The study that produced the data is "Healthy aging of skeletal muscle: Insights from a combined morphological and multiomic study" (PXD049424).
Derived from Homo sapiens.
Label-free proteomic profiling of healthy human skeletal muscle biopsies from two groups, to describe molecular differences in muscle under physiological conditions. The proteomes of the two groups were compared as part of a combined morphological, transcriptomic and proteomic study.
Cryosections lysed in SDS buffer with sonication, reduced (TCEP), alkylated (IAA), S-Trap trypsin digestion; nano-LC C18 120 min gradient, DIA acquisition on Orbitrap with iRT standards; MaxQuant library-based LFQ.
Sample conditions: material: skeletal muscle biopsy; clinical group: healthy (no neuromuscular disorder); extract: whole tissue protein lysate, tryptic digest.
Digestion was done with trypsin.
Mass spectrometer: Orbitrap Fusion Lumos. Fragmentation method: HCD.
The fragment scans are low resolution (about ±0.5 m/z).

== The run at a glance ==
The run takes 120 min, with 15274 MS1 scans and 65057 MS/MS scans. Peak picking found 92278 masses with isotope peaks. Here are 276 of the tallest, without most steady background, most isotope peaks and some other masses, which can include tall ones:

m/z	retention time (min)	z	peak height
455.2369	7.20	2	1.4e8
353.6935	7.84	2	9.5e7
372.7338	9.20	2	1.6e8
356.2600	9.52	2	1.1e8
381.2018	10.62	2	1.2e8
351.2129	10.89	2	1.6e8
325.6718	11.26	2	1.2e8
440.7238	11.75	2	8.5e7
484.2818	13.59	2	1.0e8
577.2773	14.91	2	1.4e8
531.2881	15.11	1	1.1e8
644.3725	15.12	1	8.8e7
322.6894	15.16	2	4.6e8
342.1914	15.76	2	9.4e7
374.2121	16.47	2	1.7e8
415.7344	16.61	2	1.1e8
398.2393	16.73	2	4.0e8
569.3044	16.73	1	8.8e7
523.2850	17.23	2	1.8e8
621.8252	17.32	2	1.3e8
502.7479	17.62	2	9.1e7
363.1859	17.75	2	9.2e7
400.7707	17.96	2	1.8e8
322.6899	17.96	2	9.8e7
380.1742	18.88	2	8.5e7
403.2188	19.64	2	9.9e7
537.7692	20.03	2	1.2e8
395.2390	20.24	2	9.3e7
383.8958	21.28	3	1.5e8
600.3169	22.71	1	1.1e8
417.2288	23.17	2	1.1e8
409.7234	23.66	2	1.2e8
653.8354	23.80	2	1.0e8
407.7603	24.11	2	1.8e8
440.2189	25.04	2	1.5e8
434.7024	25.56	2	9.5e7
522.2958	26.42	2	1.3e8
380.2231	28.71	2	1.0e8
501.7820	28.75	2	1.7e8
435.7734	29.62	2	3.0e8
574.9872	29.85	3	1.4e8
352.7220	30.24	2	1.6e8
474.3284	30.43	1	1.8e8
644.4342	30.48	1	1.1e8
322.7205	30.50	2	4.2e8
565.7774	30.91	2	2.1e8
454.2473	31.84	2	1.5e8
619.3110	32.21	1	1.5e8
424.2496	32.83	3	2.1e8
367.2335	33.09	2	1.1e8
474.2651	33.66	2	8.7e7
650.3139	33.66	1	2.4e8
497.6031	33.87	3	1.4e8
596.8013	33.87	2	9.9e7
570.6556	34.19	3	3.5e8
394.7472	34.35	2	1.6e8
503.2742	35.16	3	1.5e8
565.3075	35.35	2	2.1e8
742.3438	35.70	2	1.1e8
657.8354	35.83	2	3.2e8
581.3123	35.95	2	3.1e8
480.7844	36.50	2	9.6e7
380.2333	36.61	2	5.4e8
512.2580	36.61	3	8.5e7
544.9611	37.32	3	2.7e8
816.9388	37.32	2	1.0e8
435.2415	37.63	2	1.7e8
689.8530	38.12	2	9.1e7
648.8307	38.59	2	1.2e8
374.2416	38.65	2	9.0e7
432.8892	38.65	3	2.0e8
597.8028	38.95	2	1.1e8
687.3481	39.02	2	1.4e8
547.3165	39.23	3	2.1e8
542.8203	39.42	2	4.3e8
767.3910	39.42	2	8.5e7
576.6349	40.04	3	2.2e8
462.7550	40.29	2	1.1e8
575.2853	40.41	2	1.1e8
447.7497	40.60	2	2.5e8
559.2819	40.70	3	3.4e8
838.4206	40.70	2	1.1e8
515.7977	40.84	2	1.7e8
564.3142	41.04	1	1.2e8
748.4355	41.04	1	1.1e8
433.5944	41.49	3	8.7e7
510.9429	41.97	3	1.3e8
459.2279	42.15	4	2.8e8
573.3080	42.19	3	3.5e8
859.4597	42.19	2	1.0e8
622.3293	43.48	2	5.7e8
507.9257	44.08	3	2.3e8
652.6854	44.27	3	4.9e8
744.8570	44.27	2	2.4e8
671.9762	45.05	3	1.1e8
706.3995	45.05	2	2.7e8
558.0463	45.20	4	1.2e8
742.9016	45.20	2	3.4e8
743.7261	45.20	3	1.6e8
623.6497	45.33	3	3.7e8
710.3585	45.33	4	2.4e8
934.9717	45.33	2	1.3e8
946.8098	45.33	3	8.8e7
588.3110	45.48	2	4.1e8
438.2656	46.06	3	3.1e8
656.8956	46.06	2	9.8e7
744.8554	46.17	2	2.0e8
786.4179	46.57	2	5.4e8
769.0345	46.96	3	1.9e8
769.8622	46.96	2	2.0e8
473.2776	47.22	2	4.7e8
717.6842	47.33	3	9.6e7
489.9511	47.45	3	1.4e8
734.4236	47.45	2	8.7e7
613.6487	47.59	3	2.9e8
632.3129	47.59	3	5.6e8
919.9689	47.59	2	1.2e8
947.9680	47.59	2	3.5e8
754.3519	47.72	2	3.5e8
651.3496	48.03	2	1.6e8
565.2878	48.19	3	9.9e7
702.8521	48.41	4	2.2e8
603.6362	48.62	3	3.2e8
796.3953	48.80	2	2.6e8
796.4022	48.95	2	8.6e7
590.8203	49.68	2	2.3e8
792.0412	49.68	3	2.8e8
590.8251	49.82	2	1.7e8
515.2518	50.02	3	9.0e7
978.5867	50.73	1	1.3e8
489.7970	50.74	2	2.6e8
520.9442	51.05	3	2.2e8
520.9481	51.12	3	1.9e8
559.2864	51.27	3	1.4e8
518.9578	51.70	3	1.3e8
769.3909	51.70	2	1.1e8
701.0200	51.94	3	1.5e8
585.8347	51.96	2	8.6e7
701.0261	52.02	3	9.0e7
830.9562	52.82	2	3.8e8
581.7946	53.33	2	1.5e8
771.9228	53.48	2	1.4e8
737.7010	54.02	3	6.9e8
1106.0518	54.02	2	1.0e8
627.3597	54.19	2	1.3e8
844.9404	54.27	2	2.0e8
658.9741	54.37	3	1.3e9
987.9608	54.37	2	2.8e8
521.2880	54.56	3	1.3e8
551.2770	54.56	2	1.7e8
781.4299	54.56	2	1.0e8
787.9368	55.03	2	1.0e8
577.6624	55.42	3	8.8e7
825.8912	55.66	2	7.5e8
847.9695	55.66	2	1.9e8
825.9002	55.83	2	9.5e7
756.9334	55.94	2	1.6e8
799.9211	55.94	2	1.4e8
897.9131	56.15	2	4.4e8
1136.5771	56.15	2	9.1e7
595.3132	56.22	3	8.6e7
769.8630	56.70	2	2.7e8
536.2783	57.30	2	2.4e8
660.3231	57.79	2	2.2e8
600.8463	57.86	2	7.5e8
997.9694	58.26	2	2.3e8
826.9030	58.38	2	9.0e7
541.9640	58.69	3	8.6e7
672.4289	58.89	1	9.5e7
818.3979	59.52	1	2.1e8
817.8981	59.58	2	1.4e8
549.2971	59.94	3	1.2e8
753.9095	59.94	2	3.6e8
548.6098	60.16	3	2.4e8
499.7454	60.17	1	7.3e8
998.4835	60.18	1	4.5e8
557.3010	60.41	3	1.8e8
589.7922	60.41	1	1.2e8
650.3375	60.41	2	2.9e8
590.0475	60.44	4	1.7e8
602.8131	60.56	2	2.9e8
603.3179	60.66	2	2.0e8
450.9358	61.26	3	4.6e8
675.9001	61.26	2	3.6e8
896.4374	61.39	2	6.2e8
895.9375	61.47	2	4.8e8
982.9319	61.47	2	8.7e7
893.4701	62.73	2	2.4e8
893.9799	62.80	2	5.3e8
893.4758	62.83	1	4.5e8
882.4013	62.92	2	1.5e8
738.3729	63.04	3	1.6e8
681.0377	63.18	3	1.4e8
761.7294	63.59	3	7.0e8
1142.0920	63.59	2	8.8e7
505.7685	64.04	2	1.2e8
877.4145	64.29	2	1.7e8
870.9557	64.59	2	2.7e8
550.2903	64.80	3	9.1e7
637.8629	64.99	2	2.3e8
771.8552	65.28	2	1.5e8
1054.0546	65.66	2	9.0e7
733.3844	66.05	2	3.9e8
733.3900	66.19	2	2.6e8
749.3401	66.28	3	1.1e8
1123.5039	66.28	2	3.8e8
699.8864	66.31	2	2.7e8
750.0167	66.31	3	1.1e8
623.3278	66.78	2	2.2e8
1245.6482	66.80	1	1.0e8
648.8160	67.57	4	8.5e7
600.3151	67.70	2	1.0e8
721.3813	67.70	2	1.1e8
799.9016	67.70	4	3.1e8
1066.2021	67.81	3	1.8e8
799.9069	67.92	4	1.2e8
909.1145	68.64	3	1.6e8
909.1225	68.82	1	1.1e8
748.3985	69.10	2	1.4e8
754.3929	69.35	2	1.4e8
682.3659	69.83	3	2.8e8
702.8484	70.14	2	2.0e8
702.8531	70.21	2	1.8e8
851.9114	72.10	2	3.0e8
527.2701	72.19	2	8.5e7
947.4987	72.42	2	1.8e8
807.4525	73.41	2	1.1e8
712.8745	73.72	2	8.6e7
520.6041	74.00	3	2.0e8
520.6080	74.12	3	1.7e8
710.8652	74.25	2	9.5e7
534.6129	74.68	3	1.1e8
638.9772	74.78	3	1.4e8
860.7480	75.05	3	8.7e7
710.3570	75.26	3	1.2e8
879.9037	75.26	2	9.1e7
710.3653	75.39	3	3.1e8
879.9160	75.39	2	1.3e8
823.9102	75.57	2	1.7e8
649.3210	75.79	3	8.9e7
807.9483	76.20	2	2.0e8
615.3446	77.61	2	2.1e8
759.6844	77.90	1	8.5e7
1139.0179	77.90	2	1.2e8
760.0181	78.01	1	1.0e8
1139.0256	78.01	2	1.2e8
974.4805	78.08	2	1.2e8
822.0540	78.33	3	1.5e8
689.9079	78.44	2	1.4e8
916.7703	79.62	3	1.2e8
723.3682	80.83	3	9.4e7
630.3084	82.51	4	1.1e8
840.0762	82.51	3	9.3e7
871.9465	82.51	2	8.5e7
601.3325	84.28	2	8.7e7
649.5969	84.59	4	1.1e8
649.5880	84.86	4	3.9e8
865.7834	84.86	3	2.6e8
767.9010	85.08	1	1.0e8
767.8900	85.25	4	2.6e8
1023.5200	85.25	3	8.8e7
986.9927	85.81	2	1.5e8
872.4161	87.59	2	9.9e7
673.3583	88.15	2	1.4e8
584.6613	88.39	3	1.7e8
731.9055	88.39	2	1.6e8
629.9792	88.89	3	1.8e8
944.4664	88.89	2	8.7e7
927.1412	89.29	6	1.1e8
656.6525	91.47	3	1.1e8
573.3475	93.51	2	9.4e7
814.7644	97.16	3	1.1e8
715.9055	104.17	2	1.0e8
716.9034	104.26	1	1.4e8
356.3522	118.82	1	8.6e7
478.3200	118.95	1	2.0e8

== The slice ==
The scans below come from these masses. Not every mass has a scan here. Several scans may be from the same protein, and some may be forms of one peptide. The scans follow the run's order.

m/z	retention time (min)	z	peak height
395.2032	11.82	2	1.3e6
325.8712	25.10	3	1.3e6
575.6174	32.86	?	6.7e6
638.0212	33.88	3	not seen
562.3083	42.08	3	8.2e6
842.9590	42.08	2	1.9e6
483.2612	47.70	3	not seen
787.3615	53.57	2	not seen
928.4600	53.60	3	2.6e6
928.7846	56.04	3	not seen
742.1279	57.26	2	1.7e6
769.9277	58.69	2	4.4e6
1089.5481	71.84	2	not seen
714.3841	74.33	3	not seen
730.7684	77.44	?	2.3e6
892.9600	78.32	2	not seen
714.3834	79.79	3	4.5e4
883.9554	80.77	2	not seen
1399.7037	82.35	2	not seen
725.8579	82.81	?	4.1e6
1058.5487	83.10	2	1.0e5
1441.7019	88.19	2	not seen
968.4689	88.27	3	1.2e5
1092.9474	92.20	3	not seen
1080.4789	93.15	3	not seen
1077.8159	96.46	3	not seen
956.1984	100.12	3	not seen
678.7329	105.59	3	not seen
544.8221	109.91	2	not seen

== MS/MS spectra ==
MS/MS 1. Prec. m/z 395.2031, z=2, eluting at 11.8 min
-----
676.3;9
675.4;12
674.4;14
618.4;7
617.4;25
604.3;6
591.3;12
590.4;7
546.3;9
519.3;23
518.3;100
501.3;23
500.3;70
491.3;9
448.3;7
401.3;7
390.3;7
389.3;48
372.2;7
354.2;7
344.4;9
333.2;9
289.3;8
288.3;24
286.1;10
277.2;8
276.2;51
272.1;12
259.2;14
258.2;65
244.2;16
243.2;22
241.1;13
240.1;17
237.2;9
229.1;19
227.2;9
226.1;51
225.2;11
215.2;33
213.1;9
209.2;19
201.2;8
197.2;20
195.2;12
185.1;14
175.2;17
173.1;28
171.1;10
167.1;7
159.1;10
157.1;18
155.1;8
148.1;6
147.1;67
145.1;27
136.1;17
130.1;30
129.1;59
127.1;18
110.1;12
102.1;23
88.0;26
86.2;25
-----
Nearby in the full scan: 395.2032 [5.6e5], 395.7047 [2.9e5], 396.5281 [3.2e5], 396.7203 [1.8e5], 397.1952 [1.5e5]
Shortlist:
#1 DGVEIEK, very strong, 99%
Protein: Titin (TTN, Q8WZ42)
Fragment ions: L/I immonium 86.2, a1 88.0, y1-H2O 129.1, a2 145.1, y1 147.1, b2-H2O 155.1, b2 173.1, y2-H2O 258.2, b3 272.1, y2 276.2, y3-NH3 372.2, y3 389.3, y3 isotope 390.3, b4 401.3, y4 518.3, y4 isotope 519.3, y5 617.4, y5 isotope 618.4, y6 674.4

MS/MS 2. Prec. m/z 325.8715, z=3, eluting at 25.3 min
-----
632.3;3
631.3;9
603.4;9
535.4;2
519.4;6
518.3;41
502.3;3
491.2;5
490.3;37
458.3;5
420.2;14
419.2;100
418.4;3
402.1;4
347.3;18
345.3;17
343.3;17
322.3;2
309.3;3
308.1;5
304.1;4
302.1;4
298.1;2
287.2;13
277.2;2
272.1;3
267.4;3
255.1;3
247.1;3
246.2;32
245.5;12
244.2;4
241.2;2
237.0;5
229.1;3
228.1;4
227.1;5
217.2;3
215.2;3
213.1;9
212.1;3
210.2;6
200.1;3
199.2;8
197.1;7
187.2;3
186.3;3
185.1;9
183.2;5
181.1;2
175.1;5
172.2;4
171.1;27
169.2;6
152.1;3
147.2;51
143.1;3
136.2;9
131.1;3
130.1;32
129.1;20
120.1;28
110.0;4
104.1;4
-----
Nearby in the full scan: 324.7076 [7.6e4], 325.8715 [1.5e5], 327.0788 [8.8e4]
Shortlist:
#1 FRDVIVVK, very strong, 98%
Protein: Titin (TTN, Q8WZ42)
Fragment ions: F immonium 120.1, y1-H2O 129.1, y1-NH3 130.1, y1 147.2, y2 246.2, b2-NH3 287.2, b2 304.1, y3 345.3, b3-NH3 402.1, b3 419.2, b3 isotope 420.2, y4 458.3, b4 518.3, b4 isotope 519.4, b5 631.3, b5 isotope 632.3

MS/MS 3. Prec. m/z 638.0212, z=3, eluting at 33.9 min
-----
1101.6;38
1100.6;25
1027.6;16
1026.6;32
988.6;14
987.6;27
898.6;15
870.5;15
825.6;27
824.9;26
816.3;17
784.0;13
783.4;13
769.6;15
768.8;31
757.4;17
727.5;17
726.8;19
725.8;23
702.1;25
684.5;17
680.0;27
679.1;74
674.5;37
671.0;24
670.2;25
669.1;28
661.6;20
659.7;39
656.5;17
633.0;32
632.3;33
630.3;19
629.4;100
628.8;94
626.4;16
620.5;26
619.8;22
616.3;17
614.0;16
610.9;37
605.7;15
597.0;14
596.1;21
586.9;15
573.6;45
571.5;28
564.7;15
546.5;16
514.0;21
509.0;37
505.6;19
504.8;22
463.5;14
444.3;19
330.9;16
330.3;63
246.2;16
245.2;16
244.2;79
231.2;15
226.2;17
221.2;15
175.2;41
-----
Shortlist:
#1 ARTEIISTDNHTLLTVK, very strong, 99%
Protein: Titin (TTN, Q8WZ42)
Fragment ions: y2 246.2, y3-NH3 330.3, y8++ 463.5, b5 or y10++ 571.5, y5 573.6, b11-H2O++ 610.9, b11++ 619.8, parent-H2O+++ 632.3, b12-H2O++ 661.6, y6 674.5, b6 684.5, b14++ 783.4, b15-H2O++ 824.9, b9 987.6, b9 isotope 988.6, b10 1101.6

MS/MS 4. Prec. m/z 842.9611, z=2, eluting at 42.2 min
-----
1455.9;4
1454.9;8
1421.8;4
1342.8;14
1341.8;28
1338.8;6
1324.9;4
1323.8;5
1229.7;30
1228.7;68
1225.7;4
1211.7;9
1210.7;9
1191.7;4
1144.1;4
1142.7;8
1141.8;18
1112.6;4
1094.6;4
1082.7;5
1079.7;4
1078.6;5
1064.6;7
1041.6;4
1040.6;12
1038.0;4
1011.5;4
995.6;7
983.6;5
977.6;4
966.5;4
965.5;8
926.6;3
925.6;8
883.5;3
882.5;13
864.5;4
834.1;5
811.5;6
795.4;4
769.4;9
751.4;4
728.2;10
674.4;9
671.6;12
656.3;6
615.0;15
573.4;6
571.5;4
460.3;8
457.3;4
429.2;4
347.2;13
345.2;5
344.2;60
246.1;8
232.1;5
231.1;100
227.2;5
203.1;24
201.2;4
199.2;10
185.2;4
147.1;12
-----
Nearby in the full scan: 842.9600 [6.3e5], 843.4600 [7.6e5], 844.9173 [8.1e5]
Against scan 3, the neutral mass is about 227.13 Da lighter. The peaks in common include scan 3's y2, y5 and y6. Shifted by that mass: that scan's b6 to 457.3 (b4 here).
Shortlist:
#1 TEIISTDNHTLLTVK, very strong, 99%
Protein: Titin (TTN, Q8WZ42)
Fragment ions: y1 147.1, a2 203.1, b2 231.1, y2 246.1, b3 344.2, y3 347.2, a4 429.2, b4 457.3, y4 460.3, y10++ 571.5, y5 573.4, y11++ 615.0, y12++ 671.6, y6 674.4, y13++ 728.2, y7 811.5, parent-H2O++ 834.1, y8 925.6, y8 isotope 926.6, a9 983.6, b9 1011.5, y9 1040.6, y9 isotope 1041.6, b10-H2O 1094.6, b10 1112.6, y10 1141.8, y10 isotope 1142.7, y11-H2O 1210.7, y11-NH3 1211.7, b11 1225.7, y11 1228.7, y11 isotope 1229.7, y12-H2O 1323.8, y12-H2O isotope 1324.9, b12 1338.8, y12 1341.8, y12 isotope 1342.8, b13-H2O 1421.8, y13 1454.9, y13 isotope 1455.9

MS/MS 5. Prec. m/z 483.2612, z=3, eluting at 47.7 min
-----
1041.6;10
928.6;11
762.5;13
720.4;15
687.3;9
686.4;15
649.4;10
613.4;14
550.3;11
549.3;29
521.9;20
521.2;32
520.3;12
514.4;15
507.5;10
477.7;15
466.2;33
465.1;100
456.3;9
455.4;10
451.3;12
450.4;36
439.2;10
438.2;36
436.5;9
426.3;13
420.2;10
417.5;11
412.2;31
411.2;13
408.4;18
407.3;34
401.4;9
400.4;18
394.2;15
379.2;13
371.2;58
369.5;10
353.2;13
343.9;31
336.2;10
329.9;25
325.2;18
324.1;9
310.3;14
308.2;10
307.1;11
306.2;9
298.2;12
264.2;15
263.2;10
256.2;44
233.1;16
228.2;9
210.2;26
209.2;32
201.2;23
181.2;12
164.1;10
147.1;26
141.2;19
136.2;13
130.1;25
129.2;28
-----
Shortlist:
#1 [Formyl]-IGHNVHLELPYK, moderate, 80%
Protein: Titin (TTN, Q8WZ42), if the peptide is right
Fragment ions: y1-H2O 129.2, Y immonium 136.2, y1 147.1, b2-H2O 181.2, y2 310.3, b3 336.2, b6++ 343.9, b7++ 400.4, y3 407.3, y10+++ 417.5, y11+++ 436.5, y7++ 450.4, b8++ 465.1, parent-H2O+++ 477.7, y4 520.3, b9++ 521.2, b5 549.3, b5 isotope 550.3, y5 649.4, b6 686.4, y6 762.5, b8 928.6, b9 1041.6

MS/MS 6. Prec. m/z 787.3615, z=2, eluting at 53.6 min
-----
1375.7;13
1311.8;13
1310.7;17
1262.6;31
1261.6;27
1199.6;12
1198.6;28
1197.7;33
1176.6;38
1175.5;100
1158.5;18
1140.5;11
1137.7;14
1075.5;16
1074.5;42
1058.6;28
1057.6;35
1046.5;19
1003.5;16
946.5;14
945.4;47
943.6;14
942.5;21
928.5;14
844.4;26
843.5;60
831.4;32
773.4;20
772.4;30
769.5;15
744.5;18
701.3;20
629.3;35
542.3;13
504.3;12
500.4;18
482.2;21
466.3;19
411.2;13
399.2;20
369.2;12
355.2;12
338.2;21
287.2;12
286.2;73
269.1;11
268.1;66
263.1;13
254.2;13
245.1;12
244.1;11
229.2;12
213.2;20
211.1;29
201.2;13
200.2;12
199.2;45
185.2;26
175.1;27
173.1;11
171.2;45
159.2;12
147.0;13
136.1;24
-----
Shortlist:
#1 [Formyl]-VTGLTENSDYQYR, strong, 85%
Protein: Titin (TTN, Q8WZ42)
Fragment ions: Y immonium 136.1, y1 175.1, a2 201.2, b2-H2O 211.1, b2 229.2, b3-H2O 268.1, b3 286.2, y2 338.2, b4 399.2, y3 466.3, b5-H2O 482.2, b5 500.4, y4 or b6 629.3, y5 744.5, y6 831.4, b9-NH3 or y7-NH3 928.5, y7 945.4, y7 isotope 946.5, y8 1074.5, y8 isotope 1075.5, y9-NH3 1158.5, y9 1175.5, y9 isotope 1176.6

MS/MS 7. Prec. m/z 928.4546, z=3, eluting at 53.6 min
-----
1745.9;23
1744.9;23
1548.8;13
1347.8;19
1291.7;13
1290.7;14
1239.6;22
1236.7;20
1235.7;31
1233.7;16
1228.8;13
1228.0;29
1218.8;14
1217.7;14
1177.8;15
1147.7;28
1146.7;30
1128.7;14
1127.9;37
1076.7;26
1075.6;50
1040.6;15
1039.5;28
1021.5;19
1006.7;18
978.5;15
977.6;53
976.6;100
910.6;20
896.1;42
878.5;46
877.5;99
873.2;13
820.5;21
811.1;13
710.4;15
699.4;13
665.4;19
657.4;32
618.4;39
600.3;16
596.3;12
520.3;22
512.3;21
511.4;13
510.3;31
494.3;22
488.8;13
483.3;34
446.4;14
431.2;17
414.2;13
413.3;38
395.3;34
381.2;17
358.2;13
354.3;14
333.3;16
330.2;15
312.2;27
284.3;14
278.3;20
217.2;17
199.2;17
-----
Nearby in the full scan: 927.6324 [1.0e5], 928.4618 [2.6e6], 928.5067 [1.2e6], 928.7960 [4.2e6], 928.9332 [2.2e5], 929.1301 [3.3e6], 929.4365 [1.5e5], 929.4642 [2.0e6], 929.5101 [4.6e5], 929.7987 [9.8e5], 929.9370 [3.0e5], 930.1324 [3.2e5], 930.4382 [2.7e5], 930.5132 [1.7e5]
Shortlist:
#1 ESITVGWHEPVSNGGSAVVGYHLEMK, very strong, 99%
Protein: Titin (TTN, Q8WZ42)
Fragment ions: b2-H2O 199.2, b2 217.2, y2 278.3, b3-H2O 312.2, b3 330.2, b4-H2O 413.3, b4-H2O isotope 414.2, b4 431.2, y8++ 488.8, b5-H2O 512.3, y4 520.3, b11++ 618.4, y5 657.4, y6 820.5, y17++ 873.2, y7 877.5, y7 isotope 878.5, b8 910.6, y8 976.6, y8 isotope 977.6, b9-H2O 1021.5, b9 1039.5, b9 isotope 1040.6, y9 1075.6, y9 isotope 1076.7, y21++ 1127.9, y10 1146.7, b11-H2O 1217.7, y23-H2O++ 1218.8, y23++ 1228.0, y11 1233.7, b11 1235.7, b11 isotope 1236.7, y12 1290.7, y12 isotope 1291.7, y13 1347.8, y15 1548.8, y17 1744.9, y17 isotope 1745.9

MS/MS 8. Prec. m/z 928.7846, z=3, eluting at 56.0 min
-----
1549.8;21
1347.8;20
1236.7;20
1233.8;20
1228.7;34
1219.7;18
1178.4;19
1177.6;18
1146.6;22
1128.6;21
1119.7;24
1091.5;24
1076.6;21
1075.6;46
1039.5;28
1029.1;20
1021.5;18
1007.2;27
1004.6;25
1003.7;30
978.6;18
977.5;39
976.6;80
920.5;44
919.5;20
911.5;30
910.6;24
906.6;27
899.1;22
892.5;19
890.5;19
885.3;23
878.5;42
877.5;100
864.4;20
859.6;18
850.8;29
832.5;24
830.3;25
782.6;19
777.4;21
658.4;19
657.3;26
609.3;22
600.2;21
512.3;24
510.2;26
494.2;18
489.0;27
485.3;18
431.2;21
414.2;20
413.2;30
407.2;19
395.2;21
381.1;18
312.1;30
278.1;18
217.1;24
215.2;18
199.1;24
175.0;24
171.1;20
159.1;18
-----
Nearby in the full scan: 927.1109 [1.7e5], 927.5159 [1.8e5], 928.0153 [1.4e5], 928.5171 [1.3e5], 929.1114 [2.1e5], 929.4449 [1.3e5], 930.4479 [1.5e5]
Against scan 7, this peptide measures about 0.99 Da heavier. The peaks in common include that scan's y5, y7, y8, y8++, y9, y10, y11 and y13.
Shortlist:
#1 ESITVGWHEPVSN[Deamidated]GGSAVVGYHLEMK, strong, 90%
Protein: Titin (TTN, Q8WZ42)
Fragment ions: W immonium 159.1, b2-H2O 199.1, b2 217.1, y2 278.1, b3-H2O 312.1, y3 407.2, b4-H2O 413.2, b4 431.2, y8++ 489.0, b5-H2O 512.3, y5 657.3, y17-H2O++ 864.4, y7 877.5, y7 isotope 878.5, b8-H2O 892.5, y8 976.6, y8 isotope 977.5, b9-H2O 1021.5, b9 1039.5, y9 1075.6, y9 isotope 1076.6, y10 1146.6, y22++ 1177.6, y11 1233.8, y13 1347.8, y15 1549.8

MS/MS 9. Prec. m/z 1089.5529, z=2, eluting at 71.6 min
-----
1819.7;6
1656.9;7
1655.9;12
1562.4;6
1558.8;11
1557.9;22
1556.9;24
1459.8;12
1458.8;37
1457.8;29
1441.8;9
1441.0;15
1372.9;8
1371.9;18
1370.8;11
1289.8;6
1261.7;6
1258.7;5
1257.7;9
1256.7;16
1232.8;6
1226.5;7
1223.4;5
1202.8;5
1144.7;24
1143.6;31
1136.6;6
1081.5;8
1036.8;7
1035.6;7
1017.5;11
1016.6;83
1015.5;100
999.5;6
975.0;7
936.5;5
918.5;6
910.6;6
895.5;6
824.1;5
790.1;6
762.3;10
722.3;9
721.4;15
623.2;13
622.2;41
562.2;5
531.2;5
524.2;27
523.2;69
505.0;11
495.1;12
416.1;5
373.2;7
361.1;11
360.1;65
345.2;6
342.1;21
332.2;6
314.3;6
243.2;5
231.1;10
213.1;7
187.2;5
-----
Shortlist:
#1 [Formyl]-TTEYVVSNLKPGVNYYFR, strong, 90%
Protein: Titin (TTN, Q8WZ42)
Fragment ions: b2-H2O 213.1, b2 231.1, a3 332.2, b3-H2O 342.1, b3 360.1, b3 isotope 361.1, a4 495.1, b4 523.2, b4 isotope 524.2, b5 622.2, b5 isotope 623.2, b6 721.4, b6 isotope 722.3, y5 762.3, y7 918.5, y8 1015.5, y8 isotope 1016.6, b9 1035.6, y9 1143.6, y9 isotope 1144.7, y10 1256.7, y10 isotope 1257.7, y11 1370.8, y12 1457.8, y13 1556.9, y13 isotope 1557.9, y14 1655.9, y14 isotope 1656.9

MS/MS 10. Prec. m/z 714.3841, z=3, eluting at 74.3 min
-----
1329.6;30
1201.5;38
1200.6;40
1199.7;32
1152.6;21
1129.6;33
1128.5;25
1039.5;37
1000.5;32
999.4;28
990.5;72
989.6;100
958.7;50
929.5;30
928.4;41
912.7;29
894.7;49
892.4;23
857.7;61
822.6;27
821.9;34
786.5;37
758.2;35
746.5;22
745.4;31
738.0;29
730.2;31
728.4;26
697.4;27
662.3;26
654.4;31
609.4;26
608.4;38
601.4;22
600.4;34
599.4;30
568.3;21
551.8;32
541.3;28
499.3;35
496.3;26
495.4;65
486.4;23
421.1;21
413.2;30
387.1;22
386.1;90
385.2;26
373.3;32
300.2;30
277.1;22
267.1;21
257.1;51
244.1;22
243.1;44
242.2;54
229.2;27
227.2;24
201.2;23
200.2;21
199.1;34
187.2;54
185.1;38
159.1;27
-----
Shortlist:
#1 [Formyl]-DIEIKPSVELPFHTFNVK, strong, 85%
Protein: Titin (TTN, Q8WZ42)
Fragment ions: y2-NH3 or a2 229.2, b2 257.1, y6++ 373.3, b3 386.1, b3 isotope 387.1, y8++ 495.4, b4 499.3, y9++ 551.8, b10-NH3++ or b10-H2O++ 568.3, a5 599.4, y5 608.4, y6-NH3 728.4, y6 745.4, y13++ 758.2, y14++ 821.9, y7 892.4, y8 989.6, y8 isotope 990.5, y17++ 999.4, b9 1039.5, b10 1152.6

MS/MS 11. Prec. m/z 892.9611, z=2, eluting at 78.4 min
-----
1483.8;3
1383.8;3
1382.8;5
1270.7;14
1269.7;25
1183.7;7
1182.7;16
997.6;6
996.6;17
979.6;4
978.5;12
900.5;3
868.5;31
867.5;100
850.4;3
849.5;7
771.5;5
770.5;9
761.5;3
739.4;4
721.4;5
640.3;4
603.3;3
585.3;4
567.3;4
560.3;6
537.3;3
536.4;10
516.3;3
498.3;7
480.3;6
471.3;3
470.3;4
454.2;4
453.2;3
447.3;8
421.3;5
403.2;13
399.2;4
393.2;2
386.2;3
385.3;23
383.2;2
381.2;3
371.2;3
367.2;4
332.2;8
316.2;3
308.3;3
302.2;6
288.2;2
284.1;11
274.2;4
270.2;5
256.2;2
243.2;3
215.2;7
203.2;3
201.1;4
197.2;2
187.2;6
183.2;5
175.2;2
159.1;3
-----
Shortlist:
#1 DSVTLSWEPPLIDGGAK, very strong, 99%
Protein: Titin (TTN, Q8WZ42)
Fragment ions: W immonium 159.1, a2 175.2, y2-NH3 201.1, b2 203.2, a3 274.2, b3-H2O 284.1, b3 302.2, y4 332.2, b4-H2O 385.3, b4-H2O isotope 386.2, b4 403.2, y5 447.3, b5-H2O 498.3, b5 516.3, y6 560.3, b6-H2O 585.3, b6 603.3, a7 761.5, y8 770.5, y9-H2O 849.5, y9 867.5, y9 isotope 868.5, b8-H2O 900.5, y10-H2O 978.5, y10 996.6, y11 1182.7, y11 isotope 1183.7, y12 1269.7, y12 isotope 1270.7, y13 1382.8, y13 isotope 1383.8, y14 1483.8

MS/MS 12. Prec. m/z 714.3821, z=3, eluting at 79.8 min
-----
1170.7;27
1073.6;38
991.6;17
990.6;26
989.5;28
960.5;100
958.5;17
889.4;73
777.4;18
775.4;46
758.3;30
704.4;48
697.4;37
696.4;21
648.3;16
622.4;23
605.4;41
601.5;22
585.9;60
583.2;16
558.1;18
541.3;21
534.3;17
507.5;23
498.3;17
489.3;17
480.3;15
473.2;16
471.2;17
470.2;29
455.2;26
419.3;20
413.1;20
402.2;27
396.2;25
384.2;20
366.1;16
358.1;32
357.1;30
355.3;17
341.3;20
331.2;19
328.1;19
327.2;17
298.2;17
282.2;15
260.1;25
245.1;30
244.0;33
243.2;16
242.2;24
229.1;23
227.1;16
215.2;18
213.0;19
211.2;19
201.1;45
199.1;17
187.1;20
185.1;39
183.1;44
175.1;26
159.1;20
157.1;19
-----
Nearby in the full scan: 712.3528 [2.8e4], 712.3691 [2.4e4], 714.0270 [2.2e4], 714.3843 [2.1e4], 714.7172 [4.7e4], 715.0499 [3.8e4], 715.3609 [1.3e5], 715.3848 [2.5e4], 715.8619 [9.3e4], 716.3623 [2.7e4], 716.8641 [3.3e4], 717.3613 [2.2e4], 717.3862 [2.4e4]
Shortlist: no peptide assigned

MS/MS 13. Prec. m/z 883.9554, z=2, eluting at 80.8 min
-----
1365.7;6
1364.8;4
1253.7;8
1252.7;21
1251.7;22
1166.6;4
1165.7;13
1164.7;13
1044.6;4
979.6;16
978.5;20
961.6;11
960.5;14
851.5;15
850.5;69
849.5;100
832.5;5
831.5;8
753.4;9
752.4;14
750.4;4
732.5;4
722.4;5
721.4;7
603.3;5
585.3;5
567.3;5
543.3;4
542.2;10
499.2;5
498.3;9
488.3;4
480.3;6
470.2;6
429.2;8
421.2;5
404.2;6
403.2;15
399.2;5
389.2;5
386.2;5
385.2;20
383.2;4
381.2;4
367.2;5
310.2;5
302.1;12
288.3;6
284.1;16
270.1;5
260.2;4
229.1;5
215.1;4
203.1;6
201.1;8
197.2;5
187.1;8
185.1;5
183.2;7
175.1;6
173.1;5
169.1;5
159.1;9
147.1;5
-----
Relative to scan 11, this peptide measures about 18.01 Da lighter. The peaks in common include that scan's b2, b3, b4 and b6. Moved by the same mass: that scan's y5 to 429.2, y6 to 542.2, y8 to 752.4, y9 to 849.5, y10 to 978.5.
Shortlist:
#1 DSVTLSWEPPLID[Dehydrated]GGAK, strong, 85%
Protein: Titin (TTN, Q8WZ42)
Fragment ions: y1 147.1, W immonium 159.1, a2 175.1, b2-H2O 185.1, y2-NH3 201.1, b2 203.1, b3-H2O 284.1, b3 302.1, b4-H2O 385.2, b4-H2O isotope 386.2, b4 403.2, b4 isotope 404.2, y5 429.2, a5 488.3, b5-H2O 498.3, y6 542.2, y6 isotope 543.3, b6-H2O 585.3, b6 603.3, y8 752.4, y8 isotope 753.4, y9-H2O 831.5, y9 849.5, y9 isotope 850.5, y10-H2O 960.5, y10-H2O isotope 961.6, y10 978.5, y11 1164.7, y12 1251.7, y12 isotope 1252.7, y13 1364.8

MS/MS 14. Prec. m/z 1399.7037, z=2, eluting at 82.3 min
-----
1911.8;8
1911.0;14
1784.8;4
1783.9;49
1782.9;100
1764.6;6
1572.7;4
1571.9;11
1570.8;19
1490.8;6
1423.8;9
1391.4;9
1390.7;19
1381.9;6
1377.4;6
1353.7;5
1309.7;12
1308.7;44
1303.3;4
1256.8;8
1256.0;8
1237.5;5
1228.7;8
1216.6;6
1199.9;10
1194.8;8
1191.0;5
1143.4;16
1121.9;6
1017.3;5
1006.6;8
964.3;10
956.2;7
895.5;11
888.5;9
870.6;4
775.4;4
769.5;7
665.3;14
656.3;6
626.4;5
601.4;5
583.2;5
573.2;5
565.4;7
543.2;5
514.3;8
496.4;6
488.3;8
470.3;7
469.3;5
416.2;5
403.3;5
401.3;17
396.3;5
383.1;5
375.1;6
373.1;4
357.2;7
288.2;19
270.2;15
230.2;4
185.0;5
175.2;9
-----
Shortlist:
#1 TSVILSWTKPDFDGGSVITEYVVER, strong, 90%
Protein: Titin (TTN, Q8WZ42)
Fragment ions: y1 175.2, b3-H2O 270.2, b3 288.2, b4 401.3, y3 403.3, b5-H2O 496.4, b5 514.3, b6-H2O 583.2, b6 601.4, y5 665.3, b7-H2O 769.5, b8-H2O 870.6, b8 888.5, y7 895.5, y17++ 956.2, y18++ 1006.6, y20++ 1143.4, y10 1194.8, y21++ 1199.9, b11 1228.7, y12 1308.7, y12 isotope 1309.7, parent-H2O++ 1390.7, y13 1423.8, b13 1490.8, y14 1570.8, y14 isotope 1571.9, y16 1782.9, y16 isotope 1783.9, y17 1911.0, y17 isotope 1911.8

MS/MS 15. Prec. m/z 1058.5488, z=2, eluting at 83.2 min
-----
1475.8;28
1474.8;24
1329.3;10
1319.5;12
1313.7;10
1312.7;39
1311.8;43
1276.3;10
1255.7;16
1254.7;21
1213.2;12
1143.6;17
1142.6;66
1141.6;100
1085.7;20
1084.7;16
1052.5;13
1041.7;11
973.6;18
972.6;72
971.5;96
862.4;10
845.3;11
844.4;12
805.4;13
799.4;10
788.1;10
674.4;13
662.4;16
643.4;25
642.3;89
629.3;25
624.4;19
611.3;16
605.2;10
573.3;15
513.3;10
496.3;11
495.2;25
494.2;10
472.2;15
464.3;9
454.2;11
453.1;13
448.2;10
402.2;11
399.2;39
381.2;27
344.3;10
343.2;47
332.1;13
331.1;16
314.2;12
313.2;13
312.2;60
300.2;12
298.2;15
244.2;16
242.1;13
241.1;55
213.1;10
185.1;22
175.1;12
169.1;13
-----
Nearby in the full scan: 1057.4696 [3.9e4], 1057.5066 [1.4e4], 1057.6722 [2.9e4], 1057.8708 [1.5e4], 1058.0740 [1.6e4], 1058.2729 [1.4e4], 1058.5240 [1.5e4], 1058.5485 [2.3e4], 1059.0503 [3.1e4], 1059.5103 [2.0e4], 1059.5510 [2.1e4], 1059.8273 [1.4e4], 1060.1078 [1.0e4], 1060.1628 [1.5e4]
Shortlist:
#1 [Formyl]-VLASNEYGIGLPAETTEPVK, strong, 85%
Protein: Titin (TTN, Q8WZ42)
Fragment ions: a2 213.1, b2 241.1, b3 312.2, y3 343.2, b4-H2O 381.2, b4 399.2, y4 472.2, b5-H2O 495.2, b5 513.3, y5 573.3, b6-H2O 624.4, b6 642.3, b6 isotope 643.4, y6 674.4, b7 805.4, b8-H2O 844.4, b8 862.4, y9 971.5, y9 isotope 972.6, y10 1084.7, y11 1141.6, y11 isotope 1142.6, y12 1254.7, y12 isotope 1255.7, y13 1311.8, y13 isotope 1312.7, y14 1474.8

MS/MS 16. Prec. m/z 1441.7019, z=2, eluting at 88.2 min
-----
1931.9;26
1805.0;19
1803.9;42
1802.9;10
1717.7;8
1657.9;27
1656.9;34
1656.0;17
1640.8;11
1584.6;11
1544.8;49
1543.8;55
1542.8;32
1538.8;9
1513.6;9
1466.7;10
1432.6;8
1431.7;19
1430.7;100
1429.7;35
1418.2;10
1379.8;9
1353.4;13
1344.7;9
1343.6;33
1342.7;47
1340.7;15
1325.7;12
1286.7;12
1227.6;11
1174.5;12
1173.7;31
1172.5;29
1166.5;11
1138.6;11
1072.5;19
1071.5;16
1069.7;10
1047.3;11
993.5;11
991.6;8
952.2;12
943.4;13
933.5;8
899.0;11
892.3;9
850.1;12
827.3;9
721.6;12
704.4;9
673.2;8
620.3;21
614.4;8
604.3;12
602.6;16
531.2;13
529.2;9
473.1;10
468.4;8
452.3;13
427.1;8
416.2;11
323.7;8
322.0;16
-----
Shortlist:
#1 ASFTNVTETQ[Deamidated]FIISGLTQNSQYEFR, moderate, 65%
#2 ASFTNVTETQFIISGLTQ[Deamidated]NSQYEFR, very weak, 25%
These differ only in where the modification sits.
Protein: Titin (TTN, Q8WZ42)
Fragment ions, assuming the first: y4 614.4, b6 620.3, b7-NH3 704.4, b9-H2O 933.5, y7 943.4, y8 1071.5, y18-H2O++ 1072.5, y9 1172.5, b11 1227.6, y11-NH3 1325.7, b12 1340.7, y11 1342.7, y11 isotope 1343.6, y12 1429.7, y13 1542.8, y15 1802.9, y16 1931.9

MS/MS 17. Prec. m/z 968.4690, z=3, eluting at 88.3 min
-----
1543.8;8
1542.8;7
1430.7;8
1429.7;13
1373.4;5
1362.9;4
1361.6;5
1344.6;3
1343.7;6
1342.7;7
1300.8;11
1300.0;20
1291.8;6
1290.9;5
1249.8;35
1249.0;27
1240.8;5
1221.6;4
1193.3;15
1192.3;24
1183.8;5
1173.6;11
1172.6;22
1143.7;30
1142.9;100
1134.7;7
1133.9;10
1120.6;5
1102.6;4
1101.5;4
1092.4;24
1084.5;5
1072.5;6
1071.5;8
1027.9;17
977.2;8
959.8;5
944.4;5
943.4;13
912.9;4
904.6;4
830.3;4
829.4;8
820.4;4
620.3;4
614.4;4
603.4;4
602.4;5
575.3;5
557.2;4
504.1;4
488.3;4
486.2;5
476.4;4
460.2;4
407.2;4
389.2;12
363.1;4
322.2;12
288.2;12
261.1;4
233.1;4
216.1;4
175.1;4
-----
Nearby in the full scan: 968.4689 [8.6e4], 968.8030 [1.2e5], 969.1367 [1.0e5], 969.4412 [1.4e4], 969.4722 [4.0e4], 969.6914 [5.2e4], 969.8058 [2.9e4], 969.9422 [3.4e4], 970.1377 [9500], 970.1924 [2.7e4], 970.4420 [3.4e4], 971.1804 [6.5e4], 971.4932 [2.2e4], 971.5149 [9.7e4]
Shortlist: unknown

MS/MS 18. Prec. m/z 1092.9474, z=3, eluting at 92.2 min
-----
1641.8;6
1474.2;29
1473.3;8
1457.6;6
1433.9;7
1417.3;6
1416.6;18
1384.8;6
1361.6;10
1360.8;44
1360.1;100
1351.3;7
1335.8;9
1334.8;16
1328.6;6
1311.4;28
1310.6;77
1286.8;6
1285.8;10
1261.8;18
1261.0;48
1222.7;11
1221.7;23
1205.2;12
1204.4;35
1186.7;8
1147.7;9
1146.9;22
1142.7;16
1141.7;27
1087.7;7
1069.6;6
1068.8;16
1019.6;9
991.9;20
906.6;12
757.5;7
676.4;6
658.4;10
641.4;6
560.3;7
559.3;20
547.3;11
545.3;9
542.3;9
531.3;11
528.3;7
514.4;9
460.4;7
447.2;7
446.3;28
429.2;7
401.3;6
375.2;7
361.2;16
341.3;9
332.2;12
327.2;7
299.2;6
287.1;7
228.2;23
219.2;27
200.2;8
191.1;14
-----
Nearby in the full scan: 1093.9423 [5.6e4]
Shortlist:
#1 AFINIVVLDRPGPPTGPVVISDITEESVTLK, very strong, 99%
Protein: Titin (TTN, Q8WZ42)
Fragment ions: a2 191.1, b2 219.2, b3 332.2, y3 361.2, b4-NH3 429.2, b4 446.3, b4 isotope 447.2, y4 460.4, b5-NH3 542.3, y5 547.3, b5 559.3, b5 isotope 560.3, b6-NH3 641.4, b6 658.4, y6 676.4, b7 757.5, y8 906.6, y19++ 991.9, y9 1019.6, y21++ 1068.8, b10 1141.7, b10 isotope 1142.7, y22++ 1146.9, y23++ 1204.4, y11 1221.7, y11 isotope 1222.7, y24++ 1261.0, y25++ 1310.6, y12 1334.8, y12 isotope 1335.8, y26++ 1360.1, y27++ 1416.6, y13 1433.9, y28++ 1473.3

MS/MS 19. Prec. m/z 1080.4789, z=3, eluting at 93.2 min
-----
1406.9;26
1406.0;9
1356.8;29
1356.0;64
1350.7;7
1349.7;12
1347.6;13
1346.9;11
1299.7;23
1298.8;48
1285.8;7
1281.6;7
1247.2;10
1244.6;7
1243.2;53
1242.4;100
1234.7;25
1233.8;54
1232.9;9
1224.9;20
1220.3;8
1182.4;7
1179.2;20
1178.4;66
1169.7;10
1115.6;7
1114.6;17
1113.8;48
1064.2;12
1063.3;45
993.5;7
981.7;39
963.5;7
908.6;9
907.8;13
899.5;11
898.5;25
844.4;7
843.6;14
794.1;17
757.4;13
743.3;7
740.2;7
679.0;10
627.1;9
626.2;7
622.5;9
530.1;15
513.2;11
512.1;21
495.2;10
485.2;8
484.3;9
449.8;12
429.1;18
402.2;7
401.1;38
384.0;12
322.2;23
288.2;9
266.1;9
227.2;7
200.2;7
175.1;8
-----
Shortlist:
#1 C[Trioxidation]NYTNIQETYFEVTELTEDQRYEFR, strong, 85%
Protein: Titin (TTN, Q8WZ42)
Fragment ions: y1 175.1, b2 266.1, y2 322.2, a3 401.1, b3 429.1, y6++ 449.8, b4-H2O 512.1, b4 530.1, y9++ 622.5, b5-H2O 626.2, b5-NH3 627.1, y10++ 679.0, b6-NH3 740.2, y11++ 743.3, b6 757.4, y12++ 794.1, y13++ 843.6, y6 898.5, y6 isotope 899.5, y14++ 907.8, y15++ 981.7, y16++ 1063.3, y17++ or b18++ 1113.8, y18++ 1178.4, y19++ 1242.4, y20++ 1298.8, y21++ 1356.0, y22++ 1406.0

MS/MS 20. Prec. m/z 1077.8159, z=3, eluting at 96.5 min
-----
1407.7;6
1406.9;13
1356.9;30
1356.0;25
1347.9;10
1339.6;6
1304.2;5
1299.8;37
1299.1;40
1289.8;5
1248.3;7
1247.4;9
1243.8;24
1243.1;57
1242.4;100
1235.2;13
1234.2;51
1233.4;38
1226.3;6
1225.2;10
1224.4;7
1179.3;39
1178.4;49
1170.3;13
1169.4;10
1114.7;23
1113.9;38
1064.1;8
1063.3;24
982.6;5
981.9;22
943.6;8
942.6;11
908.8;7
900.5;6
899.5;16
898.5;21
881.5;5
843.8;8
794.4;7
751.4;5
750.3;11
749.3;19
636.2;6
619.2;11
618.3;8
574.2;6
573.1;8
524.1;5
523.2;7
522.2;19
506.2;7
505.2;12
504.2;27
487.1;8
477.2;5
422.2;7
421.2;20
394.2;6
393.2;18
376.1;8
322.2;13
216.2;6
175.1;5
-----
Relative to scan 19, the neutral mass is about 7.99 Da lighter. Recurring here: that scan's y6, y13++, y15++, y16++, y18++, y19++, y20++ and y21++. Shifted by that mass: that scan's b3 to 421.2, b4 to 522.2, b6 to 749.3.
Shortlist:
#1 C[Carbamidomethyl]N[Ammonia-loss]YTNIQETYFEVTELTEDQRYEFR, moderate, 70%
Protein: Titin (TTN, Q8WZ42), if the peptide is right
Fragment ions: y1 175.1, y2 322.2, a3 393.2, b3 421.2, b3 isotope 422.2, b4-H2O 504.2, b4 522.2, b4 isotope 523.2, b5-H2O 618.3, b5-NH3 619.2, b5 636.2, b6 749.3, b6 isotope 750.3, y13++ 843.8, y6-NH3 881.5, y6 898.5, y15++ 981.9, y16++ 1063.3, y17++ 1113.9, y18++ 1178.4, y19++ 1242.4, y20-H2O++ 1289.8, y20++ 1299.1, y10-NH3 1339.6, y21++ 1356.0

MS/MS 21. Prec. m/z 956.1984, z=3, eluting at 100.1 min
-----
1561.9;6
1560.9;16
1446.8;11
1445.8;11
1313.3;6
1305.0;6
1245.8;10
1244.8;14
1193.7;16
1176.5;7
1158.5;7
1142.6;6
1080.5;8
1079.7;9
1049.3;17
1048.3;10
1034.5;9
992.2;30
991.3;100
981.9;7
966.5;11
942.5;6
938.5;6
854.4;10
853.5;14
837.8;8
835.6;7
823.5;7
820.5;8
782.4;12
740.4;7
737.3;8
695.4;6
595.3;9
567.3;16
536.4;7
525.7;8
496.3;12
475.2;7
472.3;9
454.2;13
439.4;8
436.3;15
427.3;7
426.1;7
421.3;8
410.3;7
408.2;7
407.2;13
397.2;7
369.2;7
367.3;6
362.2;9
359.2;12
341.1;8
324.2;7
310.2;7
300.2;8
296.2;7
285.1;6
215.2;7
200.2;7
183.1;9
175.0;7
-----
Shortlist:
#1 GTVTLLWDPPLIDGGSPIINYVIEKR, very strong, 99%
Protein: Titin (TTN, Q8WZ42)
Fragment ions: y1 175.0, y2-H2O 285.1, b4-H2O 341.1, b4 359.2, b5-H2O 454.2, b5 472.3, b6-H2O 567.3, y17++ 942.5, b9-NH3 966.5, y18++ 991.3, y8 1034.5, y19++ 1048.3, b11 1193.7, y10 1244.8, y10 isotope 1245.8, y13 1445.8, y13 isotope 1446.8, y14 1560.9, y14 isotope 1561.9

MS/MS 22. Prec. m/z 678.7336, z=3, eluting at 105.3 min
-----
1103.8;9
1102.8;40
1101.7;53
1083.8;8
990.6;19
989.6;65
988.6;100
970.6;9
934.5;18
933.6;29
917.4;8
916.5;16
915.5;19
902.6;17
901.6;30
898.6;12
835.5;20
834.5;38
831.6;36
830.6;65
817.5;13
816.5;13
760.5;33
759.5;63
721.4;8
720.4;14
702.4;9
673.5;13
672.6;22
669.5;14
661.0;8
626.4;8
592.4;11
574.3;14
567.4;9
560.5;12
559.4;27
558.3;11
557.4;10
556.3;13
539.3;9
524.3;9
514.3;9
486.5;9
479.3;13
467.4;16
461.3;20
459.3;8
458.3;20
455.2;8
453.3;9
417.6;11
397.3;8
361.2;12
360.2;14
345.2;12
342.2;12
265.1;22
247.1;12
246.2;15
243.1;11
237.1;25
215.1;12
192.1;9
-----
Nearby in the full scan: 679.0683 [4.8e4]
Shortlist:
#1 YTLTIQNVLSAASLTLVVK, very strong, 99%
Protein: Titin (TTN, Q8WZ42)
Fragment ions: a2 237.1, y2 246.2, b2 265.1, y3 345.2, b3-H2O 360.2, y4 458.3, y4 isotope 459.3, b4-H2O 461.3, b4 479.3, b10-H2O++ 558.3, y5 559.4, y5 isotope 560.5, b10++ 567.4, b5-H2O 574.3, b5 592.4, y6 672.6, b6-H2O 702.4, b6 720.4, b6 isotope 721.4, y7 759.5, y7 isotope 760.5, b7-H2O 816.5, b7-NH3 817.5, y8 830.6, y8 isotope 831.6, b7 834.5, b7 isotope 835.5, y9 901.6, y9 isotope 902.6, b8-H2O 915.5, b8 933.6, b8 isotope 934.5, y10 988.6, y10 isotope 989.6, y11 1101.7, y11 isotope 1102.8

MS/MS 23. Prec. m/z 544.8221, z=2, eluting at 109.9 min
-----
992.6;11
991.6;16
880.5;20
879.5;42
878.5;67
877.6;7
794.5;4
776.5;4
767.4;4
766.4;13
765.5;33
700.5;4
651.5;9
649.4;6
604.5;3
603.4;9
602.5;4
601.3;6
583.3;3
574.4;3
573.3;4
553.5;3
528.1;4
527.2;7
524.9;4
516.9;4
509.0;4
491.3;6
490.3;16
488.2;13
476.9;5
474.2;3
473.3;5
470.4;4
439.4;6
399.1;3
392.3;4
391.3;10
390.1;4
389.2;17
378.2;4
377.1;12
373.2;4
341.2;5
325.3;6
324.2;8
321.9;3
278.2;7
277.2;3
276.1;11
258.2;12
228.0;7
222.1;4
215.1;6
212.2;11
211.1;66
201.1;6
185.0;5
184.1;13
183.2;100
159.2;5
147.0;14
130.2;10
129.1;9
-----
Shortlist:
#1 PIINYVIEK, very strong, 99%
Protein: Titin (TTN, Q8WZ42)
Fragment ions: y1-H2O 129.1, y1-NH3 130.2, y1 147.0, a2 183.2, b2 211.1, y2-H2O 258.2, y2 276.1, b3 324.2, y3 389.2, y3 isotope 390.1, y4 488.2, a5 573.3, b5-H2O 583.3, b5 601.3, y5 651.5, y6 765.5, y6 isotope 766.4, y7 878.5, y7 isotope 879.5, y8 991.6, y8 isotope 992.6

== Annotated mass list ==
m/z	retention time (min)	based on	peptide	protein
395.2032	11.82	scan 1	DGVEIEK	TTN
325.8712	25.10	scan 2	FRDVIVVK	TTN
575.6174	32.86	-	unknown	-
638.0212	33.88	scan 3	ARTEIISTDNHTLLTVK	TTN
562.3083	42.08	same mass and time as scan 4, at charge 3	TEIISTDNHTLLTVK	TTN
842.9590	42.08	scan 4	TEIISTDNHTLLTVK	TTN
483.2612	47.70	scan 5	[Formyl]-IGHNVHLELPYK (uncertain)	TTN, if the peptide is right
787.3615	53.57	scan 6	[Formyl]-VTGLTENSDYQYR	TTN
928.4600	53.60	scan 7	ESITVGWHEPVSNGGSAVVGYHLEMK	TTN
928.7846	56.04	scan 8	ESITVGWHEPVSN[Deamidated]GGSAVVGYHLEMK	TTN
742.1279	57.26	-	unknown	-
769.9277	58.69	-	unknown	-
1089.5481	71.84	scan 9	[Formyl]-TTEYVVSNLKPGVNYYFR	TTN
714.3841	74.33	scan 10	[Formyl]-DIEIKPSVELPFHTFNVK	TTN
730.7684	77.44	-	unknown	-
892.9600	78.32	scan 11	DSVTLSWEPPLIDGGAK	TTN
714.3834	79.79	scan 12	unknown	-
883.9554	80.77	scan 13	DSVTLSWEPPLID[Dehydrated]GGAK	TTN
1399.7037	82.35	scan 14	TSVILSWTKPDFDGGSVITEYVVER	TTN
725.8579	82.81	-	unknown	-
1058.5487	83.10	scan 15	[Formyl]-VLASNEYGIGLPAETTEPVK	TTN
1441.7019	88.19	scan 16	ASFTNVTETQ[Deamidated]FIISGLTQNSQYEFR (site uncertain)	TTN
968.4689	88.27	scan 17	unknown	-
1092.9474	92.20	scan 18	AFINIVVLDRPGPPTGPVVISDITEESVTLK	TTN
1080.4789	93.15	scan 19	C[Trioxidation]NYTNIQETYFEVTELTEDQRYEFR	TTN
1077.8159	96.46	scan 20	C[Carbamidomethyl]N[Ammonia-loss]YTNIQETYFEVTELTEDQRYEFR (uncertain)	TTN, if the peptide is right
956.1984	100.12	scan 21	GTVTLLWDPPLIDGGSPIINYVIEKR	TTN
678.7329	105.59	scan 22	YTLTIQNVLSAASLTLVVK	TTN
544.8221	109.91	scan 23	PIINYVIEK	TTN

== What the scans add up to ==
- Scans 1, 2, 3, 4, 6, 7, 8, 9, 10, 11, 13, 14, 15, 16, 18, 19, 21, 22 and 23: 17 peptides of Titin (TTN, Q8WZ42). These scans cover residues 26140-26156, 26199-26218, 26317-26334, 26661-26685, 26722-26729, 26761-26777, 27182-27200, 27487-27517, 27611-27636, 27744-27768, 28054-28066, 28151-28168, 28307-28332, 28404-28428 and 28922-28928 of its 34350 residues. Scans 5 and 20 may belong here too.